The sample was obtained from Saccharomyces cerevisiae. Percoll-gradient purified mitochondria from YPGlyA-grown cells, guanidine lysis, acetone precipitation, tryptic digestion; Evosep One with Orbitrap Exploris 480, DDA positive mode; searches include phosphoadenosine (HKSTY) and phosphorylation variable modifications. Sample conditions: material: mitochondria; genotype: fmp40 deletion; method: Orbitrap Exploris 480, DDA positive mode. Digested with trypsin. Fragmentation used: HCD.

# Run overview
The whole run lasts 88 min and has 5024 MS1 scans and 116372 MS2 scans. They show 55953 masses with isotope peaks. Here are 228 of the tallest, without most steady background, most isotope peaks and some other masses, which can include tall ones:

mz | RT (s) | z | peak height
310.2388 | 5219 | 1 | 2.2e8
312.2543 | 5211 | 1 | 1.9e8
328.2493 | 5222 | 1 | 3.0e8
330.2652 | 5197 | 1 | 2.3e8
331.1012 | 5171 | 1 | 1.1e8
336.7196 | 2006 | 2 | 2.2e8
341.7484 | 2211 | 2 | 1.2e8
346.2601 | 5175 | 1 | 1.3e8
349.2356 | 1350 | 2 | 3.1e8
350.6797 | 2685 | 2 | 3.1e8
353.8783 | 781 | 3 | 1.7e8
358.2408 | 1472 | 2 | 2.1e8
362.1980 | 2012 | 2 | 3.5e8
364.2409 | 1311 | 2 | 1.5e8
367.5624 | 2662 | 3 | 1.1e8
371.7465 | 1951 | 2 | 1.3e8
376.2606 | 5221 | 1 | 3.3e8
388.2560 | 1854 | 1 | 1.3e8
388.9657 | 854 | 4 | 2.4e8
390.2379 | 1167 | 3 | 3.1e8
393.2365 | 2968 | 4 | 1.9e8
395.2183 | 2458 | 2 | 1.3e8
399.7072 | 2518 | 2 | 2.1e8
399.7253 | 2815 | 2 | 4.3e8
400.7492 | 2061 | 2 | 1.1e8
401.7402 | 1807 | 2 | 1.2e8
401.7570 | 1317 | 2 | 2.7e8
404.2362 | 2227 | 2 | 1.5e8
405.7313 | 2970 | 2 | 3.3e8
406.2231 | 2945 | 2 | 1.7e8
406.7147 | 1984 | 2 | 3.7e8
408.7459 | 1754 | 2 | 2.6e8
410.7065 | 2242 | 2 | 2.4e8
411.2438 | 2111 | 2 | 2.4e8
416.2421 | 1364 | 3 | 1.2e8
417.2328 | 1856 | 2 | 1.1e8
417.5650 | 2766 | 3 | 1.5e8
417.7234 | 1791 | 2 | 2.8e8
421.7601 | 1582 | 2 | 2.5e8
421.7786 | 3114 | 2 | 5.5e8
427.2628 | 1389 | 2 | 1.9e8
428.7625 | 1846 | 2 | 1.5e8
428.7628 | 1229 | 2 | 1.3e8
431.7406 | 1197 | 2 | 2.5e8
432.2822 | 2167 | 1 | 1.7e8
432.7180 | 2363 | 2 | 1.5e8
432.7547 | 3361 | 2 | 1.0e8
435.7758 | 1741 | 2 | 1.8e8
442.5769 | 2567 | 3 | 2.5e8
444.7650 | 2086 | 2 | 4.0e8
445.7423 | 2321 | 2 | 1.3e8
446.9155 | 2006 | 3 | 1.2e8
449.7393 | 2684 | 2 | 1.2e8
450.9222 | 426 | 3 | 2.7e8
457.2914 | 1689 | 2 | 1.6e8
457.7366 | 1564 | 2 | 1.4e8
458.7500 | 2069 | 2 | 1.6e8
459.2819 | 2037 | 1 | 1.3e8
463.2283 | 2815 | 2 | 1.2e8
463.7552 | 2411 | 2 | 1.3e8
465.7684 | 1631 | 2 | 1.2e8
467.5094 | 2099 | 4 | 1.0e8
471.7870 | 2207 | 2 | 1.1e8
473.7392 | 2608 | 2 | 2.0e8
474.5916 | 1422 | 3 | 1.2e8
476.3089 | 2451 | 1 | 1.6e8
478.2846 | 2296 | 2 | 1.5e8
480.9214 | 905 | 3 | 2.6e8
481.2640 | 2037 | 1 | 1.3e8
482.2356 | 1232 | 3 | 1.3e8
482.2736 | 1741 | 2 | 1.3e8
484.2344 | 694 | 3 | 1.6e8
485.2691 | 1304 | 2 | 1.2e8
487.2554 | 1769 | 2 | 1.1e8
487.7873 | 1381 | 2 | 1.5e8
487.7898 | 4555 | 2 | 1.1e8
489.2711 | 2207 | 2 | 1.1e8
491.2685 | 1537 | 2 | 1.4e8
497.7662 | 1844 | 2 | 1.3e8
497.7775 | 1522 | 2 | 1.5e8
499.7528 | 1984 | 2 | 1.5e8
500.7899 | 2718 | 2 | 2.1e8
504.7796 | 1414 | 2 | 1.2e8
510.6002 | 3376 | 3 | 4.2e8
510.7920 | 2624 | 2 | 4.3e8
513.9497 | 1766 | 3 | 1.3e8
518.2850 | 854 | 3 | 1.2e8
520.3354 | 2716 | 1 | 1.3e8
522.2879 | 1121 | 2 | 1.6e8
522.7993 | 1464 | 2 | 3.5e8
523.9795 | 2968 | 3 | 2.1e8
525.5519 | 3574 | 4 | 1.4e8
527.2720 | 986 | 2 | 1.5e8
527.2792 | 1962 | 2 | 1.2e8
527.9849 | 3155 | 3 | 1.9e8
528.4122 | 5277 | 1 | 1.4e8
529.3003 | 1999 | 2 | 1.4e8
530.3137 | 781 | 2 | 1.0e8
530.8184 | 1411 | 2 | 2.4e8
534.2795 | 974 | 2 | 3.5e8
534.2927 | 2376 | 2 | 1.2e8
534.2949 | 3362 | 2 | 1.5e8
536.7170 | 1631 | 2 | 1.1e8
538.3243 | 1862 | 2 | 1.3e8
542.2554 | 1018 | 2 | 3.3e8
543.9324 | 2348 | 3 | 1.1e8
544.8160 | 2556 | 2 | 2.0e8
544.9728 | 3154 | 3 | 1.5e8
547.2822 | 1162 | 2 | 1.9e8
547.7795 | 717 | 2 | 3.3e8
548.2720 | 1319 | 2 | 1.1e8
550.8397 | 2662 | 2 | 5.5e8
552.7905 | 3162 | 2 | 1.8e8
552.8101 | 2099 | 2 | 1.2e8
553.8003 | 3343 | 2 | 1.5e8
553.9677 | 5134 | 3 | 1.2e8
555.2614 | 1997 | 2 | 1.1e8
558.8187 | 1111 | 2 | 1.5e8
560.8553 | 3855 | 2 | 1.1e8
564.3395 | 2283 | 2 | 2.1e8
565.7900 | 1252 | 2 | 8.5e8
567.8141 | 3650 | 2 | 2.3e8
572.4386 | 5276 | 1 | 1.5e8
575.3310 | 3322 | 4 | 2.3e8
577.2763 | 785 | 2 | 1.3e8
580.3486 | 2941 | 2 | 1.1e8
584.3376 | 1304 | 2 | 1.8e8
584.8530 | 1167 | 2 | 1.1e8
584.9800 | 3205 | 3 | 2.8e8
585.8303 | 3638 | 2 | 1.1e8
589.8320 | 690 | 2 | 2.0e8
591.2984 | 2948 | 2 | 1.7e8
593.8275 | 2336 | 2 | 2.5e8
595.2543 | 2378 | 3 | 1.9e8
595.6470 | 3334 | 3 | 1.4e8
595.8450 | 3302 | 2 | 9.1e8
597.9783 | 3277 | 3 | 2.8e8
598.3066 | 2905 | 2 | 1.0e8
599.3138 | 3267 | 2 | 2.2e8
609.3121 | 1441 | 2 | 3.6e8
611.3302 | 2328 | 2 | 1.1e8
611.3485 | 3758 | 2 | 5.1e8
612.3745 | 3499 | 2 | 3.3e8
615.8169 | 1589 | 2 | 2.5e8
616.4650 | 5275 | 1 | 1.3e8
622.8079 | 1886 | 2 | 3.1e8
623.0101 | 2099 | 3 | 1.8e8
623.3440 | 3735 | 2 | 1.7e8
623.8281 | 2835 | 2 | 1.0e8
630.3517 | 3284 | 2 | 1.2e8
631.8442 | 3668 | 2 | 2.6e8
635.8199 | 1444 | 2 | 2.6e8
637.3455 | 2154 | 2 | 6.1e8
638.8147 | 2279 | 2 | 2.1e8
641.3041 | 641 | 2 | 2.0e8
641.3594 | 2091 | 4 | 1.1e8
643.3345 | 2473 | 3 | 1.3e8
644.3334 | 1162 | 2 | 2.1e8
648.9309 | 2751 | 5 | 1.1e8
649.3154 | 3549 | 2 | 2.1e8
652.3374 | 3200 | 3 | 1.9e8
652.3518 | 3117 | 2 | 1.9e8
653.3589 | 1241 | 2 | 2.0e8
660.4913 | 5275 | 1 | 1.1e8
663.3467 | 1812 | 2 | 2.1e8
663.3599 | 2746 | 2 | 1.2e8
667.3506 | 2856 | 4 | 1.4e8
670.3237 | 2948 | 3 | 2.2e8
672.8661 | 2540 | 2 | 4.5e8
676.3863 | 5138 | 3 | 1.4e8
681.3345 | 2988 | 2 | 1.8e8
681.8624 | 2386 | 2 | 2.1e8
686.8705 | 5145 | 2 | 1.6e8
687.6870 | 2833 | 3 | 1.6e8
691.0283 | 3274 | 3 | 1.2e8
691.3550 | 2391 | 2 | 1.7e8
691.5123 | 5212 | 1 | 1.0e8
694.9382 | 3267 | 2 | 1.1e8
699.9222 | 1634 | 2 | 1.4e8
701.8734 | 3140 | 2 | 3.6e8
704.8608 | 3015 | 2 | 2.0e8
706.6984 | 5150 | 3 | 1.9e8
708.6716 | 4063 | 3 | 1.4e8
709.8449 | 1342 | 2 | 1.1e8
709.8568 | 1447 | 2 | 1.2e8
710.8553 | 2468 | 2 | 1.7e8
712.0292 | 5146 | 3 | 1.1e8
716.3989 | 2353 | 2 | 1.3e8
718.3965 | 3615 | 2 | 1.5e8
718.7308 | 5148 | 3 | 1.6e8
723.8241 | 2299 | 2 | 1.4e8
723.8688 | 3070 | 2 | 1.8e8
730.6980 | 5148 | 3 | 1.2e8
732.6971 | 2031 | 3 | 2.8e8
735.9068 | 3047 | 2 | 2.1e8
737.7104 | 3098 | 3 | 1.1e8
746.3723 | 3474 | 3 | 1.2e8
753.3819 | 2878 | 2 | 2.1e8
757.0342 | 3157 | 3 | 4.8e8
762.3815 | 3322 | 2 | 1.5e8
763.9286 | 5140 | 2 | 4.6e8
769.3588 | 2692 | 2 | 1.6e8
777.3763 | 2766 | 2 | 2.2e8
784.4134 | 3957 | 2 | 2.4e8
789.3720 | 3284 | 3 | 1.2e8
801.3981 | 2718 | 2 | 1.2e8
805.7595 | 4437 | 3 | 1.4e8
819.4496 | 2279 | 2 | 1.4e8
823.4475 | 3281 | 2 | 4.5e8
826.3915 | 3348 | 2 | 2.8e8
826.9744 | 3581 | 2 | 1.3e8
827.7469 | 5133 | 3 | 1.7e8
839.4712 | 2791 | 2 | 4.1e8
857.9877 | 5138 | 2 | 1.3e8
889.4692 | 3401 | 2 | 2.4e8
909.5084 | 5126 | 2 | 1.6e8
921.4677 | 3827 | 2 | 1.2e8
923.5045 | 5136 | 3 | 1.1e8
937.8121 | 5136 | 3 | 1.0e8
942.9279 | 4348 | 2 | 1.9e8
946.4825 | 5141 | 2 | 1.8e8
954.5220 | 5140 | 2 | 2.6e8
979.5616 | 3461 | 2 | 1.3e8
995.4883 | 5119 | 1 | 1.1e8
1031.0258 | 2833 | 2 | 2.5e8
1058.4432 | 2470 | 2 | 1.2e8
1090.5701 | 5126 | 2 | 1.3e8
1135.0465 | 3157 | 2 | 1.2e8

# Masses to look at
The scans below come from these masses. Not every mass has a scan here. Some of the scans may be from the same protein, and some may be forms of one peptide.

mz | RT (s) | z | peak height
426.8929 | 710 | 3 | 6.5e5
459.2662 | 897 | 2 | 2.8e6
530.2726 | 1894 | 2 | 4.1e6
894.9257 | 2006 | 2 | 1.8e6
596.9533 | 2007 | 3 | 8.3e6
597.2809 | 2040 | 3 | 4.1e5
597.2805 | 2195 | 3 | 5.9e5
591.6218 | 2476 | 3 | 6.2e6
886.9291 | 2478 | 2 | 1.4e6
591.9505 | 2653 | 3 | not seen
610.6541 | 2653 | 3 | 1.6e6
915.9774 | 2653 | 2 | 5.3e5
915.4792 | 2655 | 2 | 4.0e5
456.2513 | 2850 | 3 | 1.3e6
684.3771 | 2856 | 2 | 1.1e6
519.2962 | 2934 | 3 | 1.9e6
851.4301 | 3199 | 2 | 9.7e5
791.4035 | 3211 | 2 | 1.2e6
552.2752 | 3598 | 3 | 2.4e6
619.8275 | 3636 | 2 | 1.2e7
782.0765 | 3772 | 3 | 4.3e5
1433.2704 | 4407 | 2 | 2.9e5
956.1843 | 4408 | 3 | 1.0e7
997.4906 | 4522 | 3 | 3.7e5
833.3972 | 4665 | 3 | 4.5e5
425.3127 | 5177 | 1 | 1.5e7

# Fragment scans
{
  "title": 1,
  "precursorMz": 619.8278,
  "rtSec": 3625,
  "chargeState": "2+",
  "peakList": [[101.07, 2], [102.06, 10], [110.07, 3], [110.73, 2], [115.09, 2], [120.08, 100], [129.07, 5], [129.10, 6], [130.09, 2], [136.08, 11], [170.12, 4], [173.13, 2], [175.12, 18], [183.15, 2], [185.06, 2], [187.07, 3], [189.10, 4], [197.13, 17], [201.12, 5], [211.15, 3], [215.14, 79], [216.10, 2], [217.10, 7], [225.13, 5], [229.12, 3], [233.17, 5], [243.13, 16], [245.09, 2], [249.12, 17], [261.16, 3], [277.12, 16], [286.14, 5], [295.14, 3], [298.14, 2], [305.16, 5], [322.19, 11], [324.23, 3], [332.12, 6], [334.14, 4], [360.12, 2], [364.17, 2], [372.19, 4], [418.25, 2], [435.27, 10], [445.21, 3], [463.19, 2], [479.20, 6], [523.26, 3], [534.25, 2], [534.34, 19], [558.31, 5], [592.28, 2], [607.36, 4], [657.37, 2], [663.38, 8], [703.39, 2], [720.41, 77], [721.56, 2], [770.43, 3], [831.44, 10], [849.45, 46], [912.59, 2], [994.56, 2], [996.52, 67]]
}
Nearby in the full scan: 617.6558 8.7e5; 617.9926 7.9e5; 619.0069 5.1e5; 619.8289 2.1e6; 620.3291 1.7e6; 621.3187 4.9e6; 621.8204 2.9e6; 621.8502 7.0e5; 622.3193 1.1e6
Interpreted peaks: 175.12 [y1], 322.19 [y2], 435.27 [y3], 534.34 [y4], 663.38 [y5], 720.41 [y6], 849.45 [y7], 996.52 [y8], 243.13 [b2], 305.16 [y2-NH3], 418.25 [y3-NH3], 831.44 [y7-H2O], 225.13 [b2-H2O], 372.19 [b3-H2O], 102.06 [a1], 215.14 [a2], 187.07 [int(EG)], 201.12 [int(EV-CO)], 229.12 [int(EV)], 233.17 [int(IF-CO)], 249.12 [int(FE-CO)], 261.16 [int(IF)], 277.12 [int(FE)], 286.14 [int(GEV)], 334.14 [int(FEG)], 120.08 [imm(F)]
Hits:
  EIFEGEVIFR: 0.99

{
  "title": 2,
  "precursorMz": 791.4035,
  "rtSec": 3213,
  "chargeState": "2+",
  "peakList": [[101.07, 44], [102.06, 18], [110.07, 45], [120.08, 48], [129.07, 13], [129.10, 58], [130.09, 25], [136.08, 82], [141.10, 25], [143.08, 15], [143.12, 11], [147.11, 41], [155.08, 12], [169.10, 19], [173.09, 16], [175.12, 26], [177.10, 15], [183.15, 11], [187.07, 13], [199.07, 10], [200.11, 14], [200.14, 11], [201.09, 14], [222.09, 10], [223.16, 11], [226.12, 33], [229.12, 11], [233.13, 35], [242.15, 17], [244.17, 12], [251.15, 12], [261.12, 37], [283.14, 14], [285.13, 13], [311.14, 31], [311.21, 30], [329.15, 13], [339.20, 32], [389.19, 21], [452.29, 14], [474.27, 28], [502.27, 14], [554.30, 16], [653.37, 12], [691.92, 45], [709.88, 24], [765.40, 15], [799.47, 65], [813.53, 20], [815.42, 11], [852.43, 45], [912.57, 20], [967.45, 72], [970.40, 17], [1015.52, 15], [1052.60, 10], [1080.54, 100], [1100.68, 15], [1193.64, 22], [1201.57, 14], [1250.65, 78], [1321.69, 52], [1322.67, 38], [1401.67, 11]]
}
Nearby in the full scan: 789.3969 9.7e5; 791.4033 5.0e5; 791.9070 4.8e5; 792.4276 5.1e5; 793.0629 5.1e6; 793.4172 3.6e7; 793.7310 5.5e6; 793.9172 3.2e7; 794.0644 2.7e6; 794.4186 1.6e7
Interpreted peaks: 175.12 [y1], 765.40 [y6], 852.43 [y7], 967.45 [y8], 1080.54 [y9], 1193.64 [y10], 1250.65 [y11], 1321.69 [y12], 709.88 [y13^2], 261.12 [b2], 389.19 [b4], 502.27 [b5], 233.13 [a2], 474.27 [a5], 226.12 [int(PAG)], 242.15 [int(AGI)], 339.20 [int(PAGI)], 452.29 [int(PAGIL)], 102.06 [imm(E)], 136.08 [imm(Y)]
Hits:
  YPAGILDSNEAYLR: 0.99

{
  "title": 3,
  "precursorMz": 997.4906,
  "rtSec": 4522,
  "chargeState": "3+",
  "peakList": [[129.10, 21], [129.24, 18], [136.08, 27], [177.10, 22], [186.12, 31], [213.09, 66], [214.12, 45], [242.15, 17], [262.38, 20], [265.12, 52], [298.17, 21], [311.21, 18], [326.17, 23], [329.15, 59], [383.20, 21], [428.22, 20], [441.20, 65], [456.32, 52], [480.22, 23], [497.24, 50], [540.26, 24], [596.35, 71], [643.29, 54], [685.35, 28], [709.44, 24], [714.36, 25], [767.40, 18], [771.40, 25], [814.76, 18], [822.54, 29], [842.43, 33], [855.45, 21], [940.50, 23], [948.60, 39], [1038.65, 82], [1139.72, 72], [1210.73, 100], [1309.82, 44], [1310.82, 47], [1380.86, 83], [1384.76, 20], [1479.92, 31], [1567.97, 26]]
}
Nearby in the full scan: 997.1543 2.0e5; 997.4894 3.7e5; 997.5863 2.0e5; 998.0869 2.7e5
Interpreted peaks: 326.17 [y5^2], 383.20 [y6^2], 855.45 [y15^2], 265.12 [b2], 136.08 [imm(Y)]
Hits:
  TYDEVDVSKGWKYPAGILDSNEAYLR with an M+1 precursor: 0.25
  TYDEVDVSKGWKYPAGILDSN[Deamidated]EAYLR: 0.25
Deamidation and a 13C precursor both add about 1 Da.

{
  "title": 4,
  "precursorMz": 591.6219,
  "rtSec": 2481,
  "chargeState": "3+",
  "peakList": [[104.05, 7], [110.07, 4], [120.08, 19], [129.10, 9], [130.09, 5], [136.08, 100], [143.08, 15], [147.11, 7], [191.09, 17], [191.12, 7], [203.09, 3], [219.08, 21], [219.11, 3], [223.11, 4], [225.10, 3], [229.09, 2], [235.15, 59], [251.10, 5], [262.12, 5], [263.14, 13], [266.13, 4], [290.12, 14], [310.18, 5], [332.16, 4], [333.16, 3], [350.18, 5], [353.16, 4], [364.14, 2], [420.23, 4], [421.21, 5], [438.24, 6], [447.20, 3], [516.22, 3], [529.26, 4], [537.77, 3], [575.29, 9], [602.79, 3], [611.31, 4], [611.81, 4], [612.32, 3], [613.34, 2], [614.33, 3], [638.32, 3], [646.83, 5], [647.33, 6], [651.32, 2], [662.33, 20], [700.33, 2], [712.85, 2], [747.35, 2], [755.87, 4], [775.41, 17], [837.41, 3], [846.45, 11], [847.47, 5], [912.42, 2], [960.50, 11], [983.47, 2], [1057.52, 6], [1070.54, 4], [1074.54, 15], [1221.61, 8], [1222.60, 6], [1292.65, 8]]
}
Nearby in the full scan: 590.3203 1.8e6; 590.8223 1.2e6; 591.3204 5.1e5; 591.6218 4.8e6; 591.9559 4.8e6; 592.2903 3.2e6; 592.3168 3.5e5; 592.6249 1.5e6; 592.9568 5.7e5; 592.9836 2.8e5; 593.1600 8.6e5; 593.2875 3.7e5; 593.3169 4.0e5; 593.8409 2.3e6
Interpreted peaks: 147.11 [y1], 310.18 [y2], 438.24 [y3], 575.29 [y4], 662.33 [y5], 775.41 [y6], 846.45 [y7], 960.50 [y8], 1074.54 [y9], 537.77 [y9^2], 1221.61 [y10], 611.31 [y10^2], 1292.65 [y11], 646.83 [y11^2], 755.87 [y13^2], 837.41 [y14^2], 263.14 [b2], 350.18 [b3], 129.10 [y1-H2O], 130.09 [y1-NH3], 420.23 [y3-H2O], 421.21 [y3-NH3], 1057.52 [y9-NH3], 529.26 [y9-NH3^2], 602.79 [y10-NH3^2], 638.32 [y11-NH3^2], 747.35 [y13-NH3^2], 332.16 [b3-H2O], 235.15 [a2], 191.09 [int(SM-CO)], 191.12 [int(AF-CO)], 203.09 [int(MA)], 219.08 [int(SM)], 219.11 [int(AF)], 223.11 [int(YS-CO)], 225.10 [int(SH)], 229.09 [int(NN)], 251.10 [int(YS)], 262.12 [int(FN)], 266.13 [int(HQ)], 290.12 [int(SMA)], 333.16 [int(AFN)], 353.16 [int(SHQ)], 447.20 [int(AFNN)], 516.22 [int(SHQY)], 104.05 [imm(M)], 110.07 [imm(H)], 120.08 [imm(F)], 136.08 [imm(Y)], 611.81 [y10^2+i], 647.33 [y11^2+i]
Hits:
  VYSMAFNNALSHQYK: 0.99

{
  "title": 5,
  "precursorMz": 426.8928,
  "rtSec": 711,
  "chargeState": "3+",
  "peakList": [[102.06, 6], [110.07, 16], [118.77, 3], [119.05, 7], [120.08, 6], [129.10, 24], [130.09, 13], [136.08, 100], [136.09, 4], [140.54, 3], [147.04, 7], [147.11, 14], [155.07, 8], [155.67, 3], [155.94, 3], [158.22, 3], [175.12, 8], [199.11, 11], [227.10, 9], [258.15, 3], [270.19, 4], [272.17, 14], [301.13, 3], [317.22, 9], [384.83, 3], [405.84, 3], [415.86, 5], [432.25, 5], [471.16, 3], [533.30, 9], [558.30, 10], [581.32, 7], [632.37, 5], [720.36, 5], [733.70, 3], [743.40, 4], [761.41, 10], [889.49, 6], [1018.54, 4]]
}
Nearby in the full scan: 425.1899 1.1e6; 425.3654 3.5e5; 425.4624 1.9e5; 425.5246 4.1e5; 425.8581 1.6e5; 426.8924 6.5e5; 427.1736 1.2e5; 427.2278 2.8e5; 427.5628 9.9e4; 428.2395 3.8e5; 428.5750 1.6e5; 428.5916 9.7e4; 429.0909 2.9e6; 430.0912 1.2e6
Interpreted peaks: 147.11 [y1], 317.22 [y3], 432.25 [y4], 533.30 [y5], 632.37 [y6], 761.41 [y7], 889.49 [y8], 1018.54 [y9], 558.30 [y10^2], 129.10 [y1-H2O], 130.09 [y1-NH3], 258.15 [y5-H2O^2], 743.40 [y7-H2O], 199.11 [int(PE-CO)], 227.10 [int(PE)], 102.06 [imm(E)], 136.08 [imm(Y)]
Hits:
  YPEKEVTN[Deamidated]GIK: 0.99

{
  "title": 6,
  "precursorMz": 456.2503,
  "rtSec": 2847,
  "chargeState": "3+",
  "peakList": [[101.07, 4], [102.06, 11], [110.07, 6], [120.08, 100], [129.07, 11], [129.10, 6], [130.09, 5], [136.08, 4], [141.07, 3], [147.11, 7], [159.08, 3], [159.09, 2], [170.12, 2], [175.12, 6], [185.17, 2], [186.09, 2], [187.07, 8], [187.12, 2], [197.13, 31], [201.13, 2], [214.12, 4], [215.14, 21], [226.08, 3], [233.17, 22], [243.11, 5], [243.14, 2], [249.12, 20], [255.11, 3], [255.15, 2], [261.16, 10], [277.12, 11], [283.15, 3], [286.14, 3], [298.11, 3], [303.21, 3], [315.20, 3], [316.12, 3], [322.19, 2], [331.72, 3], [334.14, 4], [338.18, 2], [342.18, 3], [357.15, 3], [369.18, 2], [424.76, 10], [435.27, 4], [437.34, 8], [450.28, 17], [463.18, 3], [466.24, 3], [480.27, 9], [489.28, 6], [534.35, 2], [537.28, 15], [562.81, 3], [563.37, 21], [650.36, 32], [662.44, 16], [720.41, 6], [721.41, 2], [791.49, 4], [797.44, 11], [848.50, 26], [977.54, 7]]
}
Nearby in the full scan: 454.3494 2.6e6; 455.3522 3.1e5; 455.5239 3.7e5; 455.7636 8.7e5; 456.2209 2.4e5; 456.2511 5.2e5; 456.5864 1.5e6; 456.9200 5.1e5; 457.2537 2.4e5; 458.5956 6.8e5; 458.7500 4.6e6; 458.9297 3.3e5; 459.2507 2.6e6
Against scan 1, the neutral mass is about 128.09 Da heavier. Recurring here: scan 1's b2. Moved by the same mass: that scan's y1 to 303.21 (y2 here), y2 to 450.28 (y3 here), y3 to 563.37 (y4 here), y4 to 662.44 (y5 here), y5 to 791.49 (y6 here).
Interpreted peaks: 147.11 [y1], 303.21 [y2], 450.28 [y3], 563.37 [y4], 662.44 [y5], 331.72 [y5^2], 791.49 [y6], 848.50 [y7], 424.76 [y7^2], 977.54 [y8], 489.28 [y8^2], 562.81 [y9^2], 243.14 [b2], 129.10 [y1-H2O], 130.09 [y1-NH3], 480.27 [y8-H2O^2], 102.06 [a1], 215.14 [a2], 159.08 [int(EG-CO)], 187.07 [int(EG)], 233.17 [int(IF-CO)], 249.12 [int(FE-CO)], 261.16 [int(IF)], 277.12 [int(FE)], 286.14 [int(GEV)], 298.11 [int(EGE-H2O)], 316.12 [int(EGE)], 334.14 [int(FEG)], 463.18 [int(FEGE)], 120.08 [imm(F)]
Hits:
  EIFEGEVIFRK: 0.90

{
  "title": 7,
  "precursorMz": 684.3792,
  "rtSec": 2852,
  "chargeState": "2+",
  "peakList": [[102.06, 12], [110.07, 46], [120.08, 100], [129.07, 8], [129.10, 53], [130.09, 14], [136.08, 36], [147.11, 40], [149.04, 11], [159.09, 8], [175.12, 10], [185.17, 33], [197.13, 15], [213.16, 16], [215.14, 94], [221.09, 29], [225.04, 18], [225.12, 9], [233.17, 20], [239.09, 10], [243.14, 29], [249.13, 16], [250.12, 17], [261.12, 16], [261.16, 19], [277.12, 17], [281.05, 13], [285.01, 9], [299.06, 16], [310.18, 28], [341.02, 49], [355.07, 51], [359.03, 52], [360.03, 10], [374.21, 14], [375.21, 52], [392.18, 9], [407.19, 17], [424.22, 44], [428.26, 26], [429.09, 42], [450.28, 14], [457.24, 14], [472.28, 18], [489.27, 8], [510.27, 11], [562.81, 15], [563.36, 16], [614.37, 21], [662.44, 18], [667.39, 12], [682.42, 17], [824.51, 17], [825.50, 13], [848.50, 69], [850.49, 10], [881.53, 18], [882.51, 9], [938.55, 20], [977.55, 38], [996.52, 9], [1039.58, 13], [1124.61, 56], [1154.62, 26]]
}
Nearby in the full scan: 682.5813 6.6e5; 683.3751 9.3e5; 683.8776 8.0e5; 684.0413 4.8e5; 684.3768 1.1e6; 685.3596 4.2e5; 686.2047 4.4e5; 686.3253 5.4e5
Interpreted peaks: 147.11 [y1], 450.28 [y3], 563.36 [y4], 662.44 [y5], 848.50 [y7], 977.55 [y8], 489.27 [y8^2], 1124.61 [y9], 562.81 [y9^2], 243.14 [b2], 129.10 [y1-H2O], 130.09 [y1-NH3], 225.12 [b2-H2O], 102.06 [a1], 215.14 [a2], 120.08 [imm(F)]
Hits:
  EIFEGEVIFRK with an M+1 precursor: 0.99

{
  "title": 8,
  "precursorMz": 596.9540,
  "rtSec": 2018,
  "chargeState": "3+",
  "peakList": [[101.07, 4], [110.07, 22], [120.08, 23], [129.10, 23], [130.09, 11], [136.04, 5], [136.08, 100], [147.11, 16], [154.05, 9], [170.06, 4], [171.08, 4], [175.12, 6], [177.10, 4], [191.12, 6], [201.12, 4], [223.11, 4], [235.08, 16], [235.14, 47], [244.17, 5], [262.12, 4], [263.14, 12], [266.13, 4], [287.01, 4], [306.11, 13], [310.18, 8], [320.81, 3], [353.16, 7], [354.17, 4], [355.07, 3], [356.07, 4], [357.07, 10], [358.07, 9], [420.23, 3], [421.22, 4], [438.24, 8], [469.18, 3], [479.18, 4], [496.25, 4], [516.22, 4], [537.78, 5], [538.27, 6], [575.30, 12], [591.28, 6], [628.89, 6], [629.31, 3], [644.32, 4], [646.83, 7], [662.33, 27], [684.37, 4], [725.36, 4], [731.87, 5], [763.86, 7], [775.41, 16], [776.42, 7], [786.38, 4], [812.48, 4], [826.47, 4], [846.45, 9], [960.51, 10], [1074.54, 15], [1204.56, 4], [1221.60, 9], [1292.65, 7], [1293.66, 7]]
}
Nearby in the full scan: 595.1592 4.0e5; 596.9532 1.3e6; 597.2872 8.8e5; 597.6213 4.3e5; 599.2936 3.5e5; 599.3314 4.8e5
Compared with scan 4, the neutral mass is about 16.00 Da heavier. The peaks in common include that scan's y6, y7, y8, y9, y9^2, y10, y11 and y11^2. Shifted by that mass, divided by the ion's charge: that scan's y13^2 to 763.86.
Interpreted peaks: 147.11 [y1], 310.18 [y2], 438.24 [y3], 575.30 [y4], 662.33 [y5], 775.41 [y6], 846.45 [y7], 960.51 [y8], 1074.54 [y9], 537.78 [y9^2], 1221.60 [y10], 1292.65 [y11], 646.83 [y11^2], 763.86 [y13^2], 263.14 [b2], 129.10 [y1-H2O], 130.09 [y1-NH3], 420.23 [y3-H2O], 644.32 [y5-H2O], 1204.56 [y10-NH3], 235.14 [a2], 591.28 [prec-NH3^3], 201.12 [int(LS)], 235.08 [int(SM[Oxidation])], 262.12 [int(FN)], 266.13 [int(HQ)], 306.11 [int(SM[Oxidation]A)], 353.16 [int(SHQ)], 469.18 [int(YSM[Oxidation]A)], 101.07 [imm(Q)], 110.07 [imm(H)], 120.08 [imm(F)], 136.08 [imm(Y)], 1293.66 [y11+i]
Hits:
  VYSM[Oxidation]AFNNALSHQYK: 0.99

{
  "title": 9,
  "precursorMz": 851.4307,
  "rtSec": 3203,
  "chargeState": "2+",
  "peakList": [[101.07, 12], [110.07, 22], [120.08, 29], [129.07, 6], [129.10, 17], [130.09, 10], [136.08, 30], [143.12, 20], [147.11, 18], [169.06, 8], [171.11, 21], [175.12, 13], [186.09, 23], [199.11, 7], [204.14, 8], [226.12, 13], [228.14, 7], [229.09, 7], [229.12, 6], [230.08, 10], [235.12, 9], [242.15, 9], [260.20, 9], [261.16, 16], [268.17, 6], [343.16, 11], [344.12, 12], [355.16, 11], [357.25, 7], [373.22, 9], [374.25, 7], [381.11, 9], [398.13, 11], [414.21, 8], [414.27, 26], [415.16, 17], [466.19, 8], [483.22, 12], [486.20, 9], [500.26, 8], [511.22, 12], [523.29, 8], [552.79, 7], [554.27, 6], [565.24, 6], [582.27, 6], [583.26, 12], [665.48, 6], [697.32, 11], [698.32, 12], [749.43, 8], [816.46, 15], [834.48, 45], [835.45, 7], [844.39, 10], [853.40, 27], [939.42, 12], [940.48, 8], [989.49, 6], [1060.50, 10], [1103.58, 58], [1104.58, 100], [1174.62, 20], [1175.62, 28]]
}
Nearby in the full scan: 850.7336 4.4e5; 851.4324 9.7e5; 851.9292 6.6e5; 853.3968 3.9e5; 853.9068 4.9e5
Interpreted peaks: 147.11 [y1], 260.20 [y2], 749.43 [y6], 1103.58 [y9], 1174.62 [y10], 186.09 [b2], 415.16 [b4], 129.10 [y1-H2O], 130.09 [y1-NH3], 169.06 [b2-NH3], 398.13 [b4-NH3], 511.22 [b5-NH3], 343.16 [int(NDL)], 344.12 [int(NND)], 355.16 [int(PQE)], 697.32 [int(PQENLD)], 101.07 [imm(Q)], 120.08 [imm(F)], 1175.62 [y10+i]
Hits:
  ANNDLAPQENLDFIK: 0.99

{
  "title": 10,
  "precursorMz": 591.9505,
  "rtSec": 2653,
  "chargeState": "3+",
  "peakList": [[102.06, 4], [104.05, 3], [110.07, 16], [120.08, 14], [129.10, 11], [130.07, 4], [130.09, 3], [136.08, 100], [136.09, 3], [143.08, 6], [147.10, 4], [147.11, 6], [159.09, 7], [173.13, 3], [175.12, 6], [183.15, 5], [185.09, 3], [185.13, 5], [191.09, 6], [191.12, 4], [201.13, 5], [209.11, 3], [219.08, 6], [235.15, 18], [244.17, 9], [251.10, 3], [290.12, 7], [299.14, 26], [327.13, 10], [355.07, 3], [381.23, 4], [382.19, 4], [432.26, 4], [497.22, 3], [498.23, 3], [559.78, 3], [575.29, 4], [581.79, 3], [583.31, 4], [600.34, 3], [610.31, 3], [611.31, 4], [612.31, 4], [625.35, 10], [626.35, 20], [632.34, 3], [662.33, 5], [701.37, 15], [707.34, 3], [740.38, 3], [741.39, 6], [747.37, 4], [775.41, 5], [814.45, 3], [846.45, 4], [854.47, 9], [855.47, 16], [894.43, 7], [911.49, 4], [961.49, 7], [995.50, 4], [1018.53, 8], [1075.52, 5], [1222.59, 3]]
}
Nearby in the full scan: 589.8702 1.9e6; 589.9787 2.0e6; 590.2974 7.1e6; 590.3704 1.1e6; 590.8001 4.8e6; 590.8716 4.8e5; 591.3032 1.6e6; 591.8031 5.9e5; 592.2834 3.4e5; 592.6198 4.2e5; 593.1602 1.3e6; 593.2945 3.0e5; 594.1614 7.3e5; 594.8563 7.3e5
Against scan 4, the neutral mass is about 0.99 Da heavier. Shared peaks include scan 4's y1, y4, y5, y6 and y7. Moved by the same mass: scan 4's y8 to 961.49, y9 to 1075.52, y10 to 1222.59.
Interpreted peaks: 147.11 [y1], 575.29 [y4], 662.33 [y5], 775.41 [y6], 846.45 [y7], 961.49 [y8], 1075.52 [y9], 1222.59 [y10], 129.10 [y1-H2O], 130.09 [y1-NH3], 235.15 [a2], 290.12 [int(SMA)], 104.05 [imm(M)], 110.07 [imm(H)], 120.08 [imm(F)], 136.08 [imm(Y)]
Hits:
  VYSMAFNN[Deamidated]ALSHQYK: 0.90
  VYSMAFN[Deamidated]NALSHQYK: 0.05
The doubt is over which residue is modified.

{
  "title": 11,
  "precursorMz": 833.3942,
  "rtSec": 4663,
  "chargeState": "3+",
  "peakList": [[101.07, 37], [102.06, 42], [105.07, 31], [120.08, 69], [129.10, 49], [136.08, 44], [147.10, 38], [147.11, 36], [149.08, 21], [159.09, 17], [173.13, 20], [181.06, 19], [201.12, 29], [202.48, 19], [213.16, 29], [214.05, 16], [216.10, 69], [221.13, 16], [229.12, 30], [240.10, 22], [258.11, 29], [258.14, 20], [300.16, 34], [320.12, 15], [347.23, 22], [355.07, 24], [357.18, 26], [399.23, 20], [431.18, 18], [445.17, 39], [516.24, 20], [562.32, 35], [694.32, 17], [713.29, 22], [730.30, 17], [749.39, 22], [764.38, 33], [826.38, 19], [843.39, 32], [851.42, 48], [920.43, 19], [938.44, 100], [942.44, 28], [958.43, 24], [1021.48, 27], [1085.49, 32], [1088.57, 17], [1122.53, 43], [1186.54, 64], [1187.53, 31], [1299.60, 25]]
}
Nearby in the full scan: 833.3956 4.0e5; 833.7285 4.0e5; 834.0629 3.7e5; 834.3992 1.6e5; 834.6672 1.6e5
Interpreted peaks: 147.11 [y1], 347.23 [y3], 562.32 [y5], 764.38 [y7], 851.42 [y8], 938.44 [y9], 1085.49 [y10], 1186.54 [y11], 1299.60 [y12], 216.10 [b2], 445.17 [b4], 730.30 [b7], 843.39 [b8], 942.44 [b9], 129.10 [y1-H2O], 920.43 [y9-H2O], 1021.48 [y10-CH4SO], 1122.53 [y11-CH4SO], 300.16 [int(DAL)], 399.23 [int(VDAL)], 101.07 [imm(Q)], 102.06 [imm(E)]
Hits:
  SQNDVDALVEQLTM[Oxidation]SSSDSQSIK: 0.99

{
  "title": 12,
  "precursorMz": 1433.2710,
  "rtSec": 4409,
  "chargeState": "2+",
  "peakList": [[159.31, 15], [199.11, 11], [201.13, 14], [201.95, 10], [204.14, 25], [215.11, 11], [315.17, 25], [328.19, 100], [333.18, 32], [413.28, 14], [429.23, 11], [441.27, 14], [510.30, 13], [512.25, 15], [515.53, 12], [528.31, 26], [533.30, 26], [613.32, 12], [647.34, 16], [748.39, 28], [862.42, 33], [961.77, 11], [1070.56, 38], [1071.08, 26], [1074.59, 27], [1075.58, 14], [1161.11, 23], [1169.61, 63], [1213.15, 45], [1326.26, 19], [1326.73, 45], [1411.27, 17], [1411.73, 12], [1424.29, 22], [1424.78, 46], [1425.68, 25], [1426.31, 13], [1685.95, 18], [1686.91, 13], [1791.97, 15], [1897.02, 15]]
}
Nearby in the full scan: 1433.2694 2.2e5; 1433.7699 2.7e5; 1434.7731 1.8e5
Interpreted peaks: 204.14 [y2], 333.18 [y3], 533.30 [y5], 647.34 [y6], 748.39 [y7], 862.42 [y8], 1074.59 [y10], 1685.95 [y15], 1070.56 [y19^2], 1169.61 [y21^2], 1213.15 [y22^2], 215.11 [b2], 328.19 [b3], 441.27 [b4], 528.31 [b5], 1791.97 [b16], 315.17 [y3-H2O], 1897.02 [y17-NH3], 1161.11 [y21-NH3^2], 510.30 [b5-H2O], 413.28 [a4], 1424.29 [prec-H2O^2], 1424.78 [prec-NH3^2], 199.11 [int(PT)], 201.13 [int(IS)], 429.23 [int(DLIS)]
Hits:
  VDLISPTPELDLNRLDLVNTNTVEGK: 0.90

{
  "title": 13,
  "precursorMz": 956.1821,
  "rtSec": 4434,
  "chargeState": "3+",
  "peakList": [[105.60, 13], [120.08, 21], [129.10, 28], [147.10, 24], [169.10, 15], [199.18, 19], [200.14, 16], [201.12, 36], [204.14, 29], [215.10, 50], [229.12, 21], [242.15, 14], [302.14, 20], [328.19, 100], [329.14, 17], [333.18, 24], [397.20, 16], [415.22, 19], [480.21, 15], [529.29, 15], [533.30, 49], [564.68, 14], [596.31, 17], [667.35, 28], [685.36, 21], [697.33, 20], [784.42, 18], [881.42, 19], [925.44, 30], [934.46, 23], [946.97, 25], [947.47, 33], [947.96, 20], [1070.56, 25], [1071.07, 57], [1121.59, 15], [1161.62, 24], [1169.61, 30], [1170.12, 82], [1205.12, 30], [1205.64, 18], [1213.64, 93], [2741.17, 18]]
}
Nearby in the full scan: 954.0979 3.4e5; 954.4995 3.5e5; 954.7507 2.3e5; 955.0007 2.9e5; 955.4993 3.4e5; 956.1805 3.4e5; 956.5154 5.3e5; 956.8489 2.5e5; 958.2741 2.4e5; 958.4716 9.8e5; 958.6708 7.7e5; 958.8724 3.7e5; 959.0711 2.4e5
Against scan 12, this peptide measures about 1.00 Da heavier. The peaks in common include scan 12's b2, b3, y2, y3 and y5. Moved by the same mass, divided by the ion's charge: scan 12's y19^2 to 1071.07, y21^2 to 1170.12, y22^2 to 1213.64.
Interpreted peaks: 204.14 [y2], 333.18 [y3], 533.30 [y5], 1071.07 [y19^2], 1121.59 [y20^2], 1170.12 [y21^2], 1213.64 [y22^2], 215.10 [b2], 328.19 [b3], 129.10 [y1-H2O], 415.22 [y4-NH3], 529.29 [y10-H2O^2], 1161.62 [y21-NH3^2], 1205.12 [y22-NH3^2], 201.12 [int(IS)], 229.12 [int(DL)]
Hits:
  VDLISPTPELDLNRLDLVNTN[Deamidated]TVEGK: 0.50
  VDLISPTPELDLN[Deamidated]RLDLVNTNTVEGK: 0.15
  VDLISPTPELDLNRLDLVN[Deamidated]TNTVEGK: 0.15
The doubt is over which residue is modified.

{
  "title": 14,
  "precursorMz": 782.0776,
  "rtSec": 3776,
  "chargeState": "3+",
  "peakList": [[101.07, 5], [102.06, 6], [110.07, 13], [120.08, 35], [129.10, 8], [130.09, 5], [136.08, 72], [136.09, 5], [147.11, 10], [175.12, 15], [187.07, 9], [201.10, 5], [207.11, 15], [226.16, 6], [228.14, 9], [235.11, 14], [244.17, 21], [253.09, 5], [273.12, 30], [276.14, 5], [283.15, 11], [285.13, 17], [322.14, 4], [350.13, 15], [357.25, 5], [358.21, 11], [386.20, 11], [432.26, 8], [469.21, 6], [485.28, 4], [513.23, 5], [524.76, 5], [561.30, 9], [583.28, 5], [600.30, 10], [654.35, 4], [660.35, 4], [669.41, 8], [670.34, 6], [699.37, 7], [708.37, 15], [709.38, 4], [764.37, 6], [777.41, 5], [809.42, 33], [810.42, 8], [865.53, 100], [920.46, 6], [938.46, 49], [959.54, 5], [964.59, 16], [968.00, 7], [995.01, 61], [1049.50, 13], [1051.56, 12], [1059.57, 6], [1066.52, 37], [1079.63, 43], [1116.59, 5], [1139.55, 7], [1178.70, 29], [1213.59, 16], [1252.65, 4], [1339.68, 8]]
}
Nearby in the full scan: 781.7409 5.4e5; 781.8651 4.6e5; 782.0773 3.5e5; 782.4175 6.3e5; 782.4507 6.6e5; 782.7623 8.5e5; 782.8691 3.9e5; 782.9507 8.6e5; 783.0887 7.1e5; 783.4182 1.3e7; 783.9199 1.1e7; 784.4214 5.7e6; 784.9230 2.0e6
Interpreted peaks: 175.12 [y1], 1139.55 [y10], 1252.65 [y11], 1339.68 [y12], 670.34 [y12^2], 777.41 [y14^2], 235.11 [b2], 273.12 [y2-NH3], 386.20 [y3-NH3], 207.11 [a2], 101.07 [imm(Q)], 102.06 [imm(E)], 110.07 [imm(H)], 120.08 [imm(F)]
Hits:
  SFLQNTVTLSIGGHNEIEIDR with an M+1 precursor: 0.70

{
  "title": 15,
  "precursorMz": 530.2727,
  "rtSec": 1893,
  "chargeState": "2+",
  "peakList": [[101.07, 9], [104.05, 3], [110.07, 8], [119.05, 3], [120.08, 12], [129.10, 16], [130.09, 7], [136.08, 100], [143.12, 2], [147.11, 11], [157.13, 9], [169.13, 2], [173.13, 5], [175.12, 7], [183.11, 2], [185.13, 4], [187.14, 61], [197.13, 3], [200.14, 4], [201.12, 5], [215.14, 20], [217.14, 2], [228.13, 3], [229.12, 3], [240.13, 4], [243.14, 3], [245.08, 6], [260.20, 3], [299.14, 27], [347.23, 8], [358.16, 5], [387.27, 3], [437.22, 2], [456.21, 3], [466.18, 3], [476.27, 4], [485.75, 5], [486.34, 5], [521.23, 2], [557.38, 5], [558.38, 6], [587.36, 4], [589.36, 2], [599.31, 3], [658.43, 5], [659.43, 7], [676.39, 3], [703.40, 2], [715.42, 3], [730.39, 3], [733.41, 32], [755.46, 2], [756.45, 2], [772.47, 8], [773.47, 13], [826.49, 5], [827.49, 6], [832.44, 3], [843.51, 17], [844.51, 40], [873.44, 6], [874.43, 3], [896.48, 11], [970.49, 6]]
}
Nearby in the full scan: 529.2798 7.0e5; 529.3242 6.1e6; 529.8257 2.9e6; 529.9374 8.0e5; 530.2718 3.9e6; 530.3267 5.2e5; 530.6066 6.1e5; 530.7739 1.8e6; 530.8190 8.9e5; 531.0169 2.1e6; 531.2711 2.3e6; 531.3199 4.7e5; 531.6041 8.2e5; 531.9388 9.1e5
Interpreted peaks: 147.11 [y1], 260.20 [y2], 347.23 [y3], 476.27 [y4], 589.36 [y5], 676.39 [y6], 733.41 [y7], 896.48 [y8], 129.10 [y1-H2O], 130.09 [y1-NH3], 299.14 [a2], 136.08 [imm(Y)]
Hits:
  YYGSIESIK: 0.99

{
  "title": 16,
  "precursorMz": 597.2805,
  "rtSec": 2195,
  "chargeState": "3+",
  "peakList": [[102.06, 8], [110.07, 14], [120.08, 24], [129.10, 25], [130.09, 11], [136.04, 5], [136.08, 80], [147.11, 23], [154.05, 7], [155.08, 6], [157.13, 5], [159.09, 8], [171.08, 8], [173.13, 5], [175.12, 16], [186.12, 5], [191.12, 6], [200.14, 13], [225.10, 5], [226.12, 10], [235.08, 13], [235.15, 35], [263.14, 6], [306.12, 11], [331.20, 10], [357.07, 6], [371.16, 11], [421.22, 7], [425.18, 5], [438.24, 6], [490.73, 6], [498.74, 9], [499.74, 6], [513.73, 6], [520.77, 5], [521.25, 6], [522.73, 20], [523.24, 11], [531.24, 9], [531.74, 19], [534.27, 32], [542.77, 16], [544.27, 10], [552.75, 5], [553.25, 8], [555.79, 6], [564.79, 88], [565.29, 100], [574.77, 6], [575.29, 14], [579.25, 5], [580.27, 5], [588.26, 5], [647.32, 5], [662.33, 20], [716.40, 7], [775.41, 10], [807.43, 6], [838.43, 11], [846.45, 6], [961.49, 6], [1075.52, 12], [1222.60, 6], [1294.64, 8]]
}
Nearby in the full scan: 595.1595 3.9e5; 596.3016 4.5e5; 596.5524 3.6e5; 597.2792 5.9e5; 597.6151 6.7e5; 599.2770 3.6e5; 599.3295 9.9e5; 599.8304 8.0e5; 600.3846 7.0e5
Against scan 8, the neutral mass is about 0.98 Da heavier. Recurring here: that scan's b2, y1, y3, y4, y5, y6 and y7. Shifted by that mass, divided by the ion's charge: that scan's y8 to 961.49, y9 to 1075.52, y10 to 1222.60, y11^2 to 647.32.
Interpreted peaks: 147.11 [y1], 438.24 [y3], 575.29 [y4], 662.33 [y5], 775.41 [y6], 846.45 [y7], 961.49 [y8], 1075.52 [y9], 1222.60 [y10], 647.32 [y11^2], 263.14 [b2], 129.10 [y1-H2O], 130.09 [y1-NH3], 421.22 [y3-NH3], 235.15 [a2], 306.12 [int(SM[Oxidation]A)], 110.07 [imm(H)], 120.08 [imm(F)], 136.08 [imm(Y)]
Hits:
  VYSM[Oxidation]AFNN[Deamidated]ALSHQYK: 0.80
  VYSM[Oxidation]AFN[Deamidated]NALSHQYK: 0.20
The doubt is over which residue is modified.

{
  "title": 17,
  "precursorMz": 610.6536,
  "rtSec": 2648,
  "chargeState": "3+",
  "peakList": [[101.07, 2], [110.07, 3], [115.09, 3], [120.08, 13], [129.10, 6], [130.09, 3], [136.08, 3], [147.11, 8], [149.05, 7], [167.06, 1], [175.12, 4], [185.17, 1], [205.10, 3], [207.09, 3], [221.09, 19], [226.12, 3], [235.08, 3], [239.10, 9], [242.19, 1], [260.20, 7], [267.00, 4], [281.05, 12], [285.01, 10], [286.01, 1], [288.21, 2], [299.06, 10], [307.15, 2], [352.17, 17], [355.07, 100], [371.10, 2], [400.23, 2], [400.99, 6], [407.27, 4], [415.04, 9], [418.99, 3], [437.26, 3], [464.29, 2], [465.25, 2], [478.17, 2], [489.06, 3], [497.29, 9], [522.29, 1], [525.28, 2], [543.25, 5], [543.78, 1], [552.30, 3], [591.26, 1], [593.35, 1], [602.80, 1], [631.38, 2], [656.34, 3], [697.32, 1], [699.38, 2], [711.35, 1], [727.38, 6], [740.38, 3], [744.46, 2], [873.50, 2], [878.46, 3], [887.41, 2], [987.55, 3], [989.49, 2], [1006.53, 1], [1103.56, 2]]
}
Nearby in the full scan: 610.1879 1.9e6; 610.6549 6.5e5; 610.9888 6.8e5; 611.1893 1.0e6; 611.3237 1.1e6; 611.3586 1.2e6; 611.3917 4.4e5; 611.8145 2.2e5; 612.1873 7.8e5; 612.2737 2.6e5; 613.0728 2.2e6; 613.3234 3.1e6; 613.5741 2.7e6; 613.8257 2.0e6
Against scan 9, this peptide measures about 128.09 Da heavier. The peaks in common include scan 9's y1 and y2. Moved by the same mass: that scan's b4 to 543.25 (b5 here).
Interpreted peaks: 147.11 [y1], 260.20 [y2], 407.27 [y3], 522.29 [y4], 878.46 [y7], 1006.53 [y8], 552.30 [y9^2], 543.25 [b5], 656.34 [b6], 727.38 [b7], 129.10 [y1-H2O], 130.09 [y1-NH3], 242.19 [y2-H2O], 989.49 [y8-NH3], 543.78 [y9-NH3^2], 699.38 [a7], 101.07 [imm(Q)], 120.08 [imm(F)]
Hits:
  KANNDLAPQENLDFIK: 0.99

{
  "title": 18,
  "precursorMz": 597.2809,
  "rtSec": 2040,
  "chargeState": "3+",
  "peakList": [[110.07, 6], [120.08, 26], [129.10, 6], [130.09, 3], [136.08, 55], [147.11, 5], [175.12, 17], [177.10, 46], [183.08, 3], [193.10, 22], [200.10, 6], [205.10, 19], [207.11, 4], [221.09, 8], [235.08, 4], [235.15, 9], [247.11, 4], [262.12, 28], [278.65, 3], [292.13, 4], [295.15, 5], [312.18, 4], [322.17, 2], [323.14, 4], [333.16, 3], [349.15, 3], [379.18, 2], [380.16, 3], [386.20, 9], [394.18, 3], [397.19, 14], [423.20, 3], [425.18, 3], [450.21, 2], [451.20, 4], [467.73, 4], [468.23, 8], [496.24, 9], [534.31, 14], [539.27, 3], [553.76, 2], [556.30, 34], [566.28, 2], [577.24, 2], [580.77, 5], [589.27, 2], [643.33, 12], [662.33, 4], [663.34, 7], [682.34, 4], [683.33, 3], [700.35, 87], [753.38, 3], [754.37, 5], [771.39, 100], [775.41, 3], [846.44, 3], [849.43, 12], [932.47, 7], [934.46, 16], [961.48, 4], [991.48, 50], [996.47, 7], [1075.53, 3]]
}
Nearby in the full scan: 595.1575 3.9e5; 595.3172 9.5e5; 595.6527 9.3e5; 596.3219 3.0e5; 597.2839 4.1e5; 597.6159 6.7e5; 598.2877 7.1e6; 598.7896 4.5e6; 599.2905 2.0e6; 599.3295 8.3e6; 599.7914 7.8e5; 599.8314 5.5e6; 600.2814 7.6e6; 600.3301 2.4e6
Relative to scan 8, this peptide measures about 0.98 Da heavier. The peaks in common include that scan's y1, y5, y6 and y7. Shifted by that mass: scan 8's y8 to 961.48, y9 to 1075.53.
Interpreted peaks: 147.11 [y1], 662.33 [y5], 775.41 [y6], 846.44 [y7], 961.48 [y8], 1075.53 [y9], 129.10 [y1-H2O], 130.09 [y1-NH3], 235.15 [a2], 322.17 [a3], 110.07 [imm(H)], 120.08 [imm(F)], 136.08 [imm(Y)]
Hits:
  VYSM[Oxidation]AFNN[Deamidated]ALSHQYK: 0.65

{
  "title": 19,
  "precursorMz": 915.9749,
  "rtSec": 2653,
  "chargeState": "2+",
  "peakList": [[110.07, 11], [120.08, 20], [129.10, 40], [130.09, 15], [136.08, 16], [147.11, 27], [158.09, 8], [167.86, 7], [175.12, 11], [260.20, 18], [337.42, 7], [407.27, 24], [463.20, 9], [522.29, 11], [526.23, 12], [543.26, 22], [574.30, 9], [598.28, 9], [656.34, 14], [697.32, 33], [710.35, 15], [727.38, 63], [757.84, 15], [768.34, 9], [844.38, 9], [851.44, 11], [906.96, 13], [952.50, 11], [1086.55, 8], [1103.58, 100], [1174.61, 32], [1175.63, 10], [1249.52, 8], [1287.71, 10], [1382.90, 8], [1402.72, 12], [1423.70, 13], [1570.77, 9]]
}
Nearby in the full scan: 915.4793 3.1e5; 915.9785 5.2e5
Interpreted peaks: 147.11 [y1], 260.20 [y2], 407.27 [y3], 522.29 [y4], 1103.58 [y9], 1174.61 [y10], 1287.71 [y11], 1402.72 [y12], 851.44 [y15^2], 543.26 [b5], 656.34 [b6], 727.38 [b7], 952.50 [b9], 598.28 [b11^2], 1423.70 [b13], 1570.77 [b14], 129.10 [y1-H2O], 130.09 [y1-NH3], 1086.55 [y9-NH3], 526.23 [b5-NH3], 710.35 [b7-NH3], 906.96 [prec-NH3^2], 120.08 [imm(F)]
Hits:
  KANNDLAPQENLDFIK with an M+1 precursor: 0.99

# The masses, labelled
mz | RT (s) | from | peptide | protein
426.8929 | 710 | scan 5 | YPEKEVTN[Deamidated]GIK | TCM62
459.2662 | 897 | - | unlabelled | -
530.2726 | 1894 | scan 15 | YYGSIESIK | TCM62
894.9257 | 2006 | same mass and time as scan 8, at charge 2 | VYSM[Oxidation]AFNNALSHQYK | YML6
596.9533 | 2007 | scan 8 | VYSM[Oxidation]AFNNALSHQYK | YML6
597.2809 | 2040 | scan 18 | VYSM[Oxidation]AFNN[Deamidated]ALSHQYK (uncertain) | YML6, if the peptide is right
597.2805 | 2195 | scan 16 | VYSM[Oxidation]AFNN[Deamidated]ALSHQYK (site uncertain) | YML6
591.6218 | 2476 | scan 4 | VYSMAFNNALSHQYK | YML6
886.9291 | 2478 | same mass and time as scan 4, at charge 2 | VYSMAFNNALSHQYK | YML6
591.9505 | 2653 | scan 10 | VYSMAFNN[Deamidated]ALSHQYK (site uncertain) | YML6
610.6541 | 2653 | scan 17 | KANNDLAPQENLDFIK | TCM62
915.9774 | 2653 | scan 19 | KANNDLAPQENLDFIK with an M+1 precursor | TCM62
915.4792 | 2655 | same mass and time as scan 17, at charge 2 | KANNDLAPQENLDFIK | TCM62
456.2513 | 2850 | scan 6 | EIFEGEVIFRK | YML6
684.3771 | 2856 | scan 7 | EIFEGEVIFRK with an M+1 precursor | YML6
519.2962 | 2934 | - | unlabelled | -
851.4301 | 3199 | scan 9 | ANNDLAPQENLDFIK | TCM62
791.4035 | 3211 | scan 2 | YPAGILDSNEAYLR | TCM62
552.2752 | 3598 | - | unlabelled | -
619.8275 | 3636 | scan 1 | EIFEGEVIFR | YML6
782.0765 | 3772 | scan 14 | SFLQNTVTLSIGGHNEIEIDR with an M+1 precursor (uncertain) | TCM62, if the peptide is right
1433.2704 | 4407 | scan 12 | VDLISPTPELDLNRLDLVNTNTVEGK | YML6
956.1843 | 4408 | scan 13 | VDLISPTPELDLNRLDLVNTN[Deamidated]TVEGK (site uncertain) | YML6
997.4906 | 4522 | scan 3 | TYDEVDVSKGWKYPAGILDSNEAYLR with an M+1 precursor (only a guess) | TCM62, if the peptide is right
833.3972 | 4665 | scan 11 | SQNDVDALVEQLTM[Oxidation]SSSDSQSIK | TCM62
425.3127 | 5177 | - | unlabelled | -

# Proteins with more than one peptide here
- Scans 1, 4, 6, 7, 8, 10, 12, 13 and 16: 4 peptides of Large ribosomal subunit protein uL4m (YML6, P51998). These scans cover residues 147-161 and 173-209 of its 286 residues. Scan 18 may belong here too.
- Scans 2, 5, 9, 11, 15, 17 and 19: 6 peptides of Mitochondrial chaperone TCM62 (TCM62, P38228). These scans cover residues 141-151, 170-192, 228-241, 326-341 and 370-378 of its 572 residues. Scans 3 and 14 may belong here too.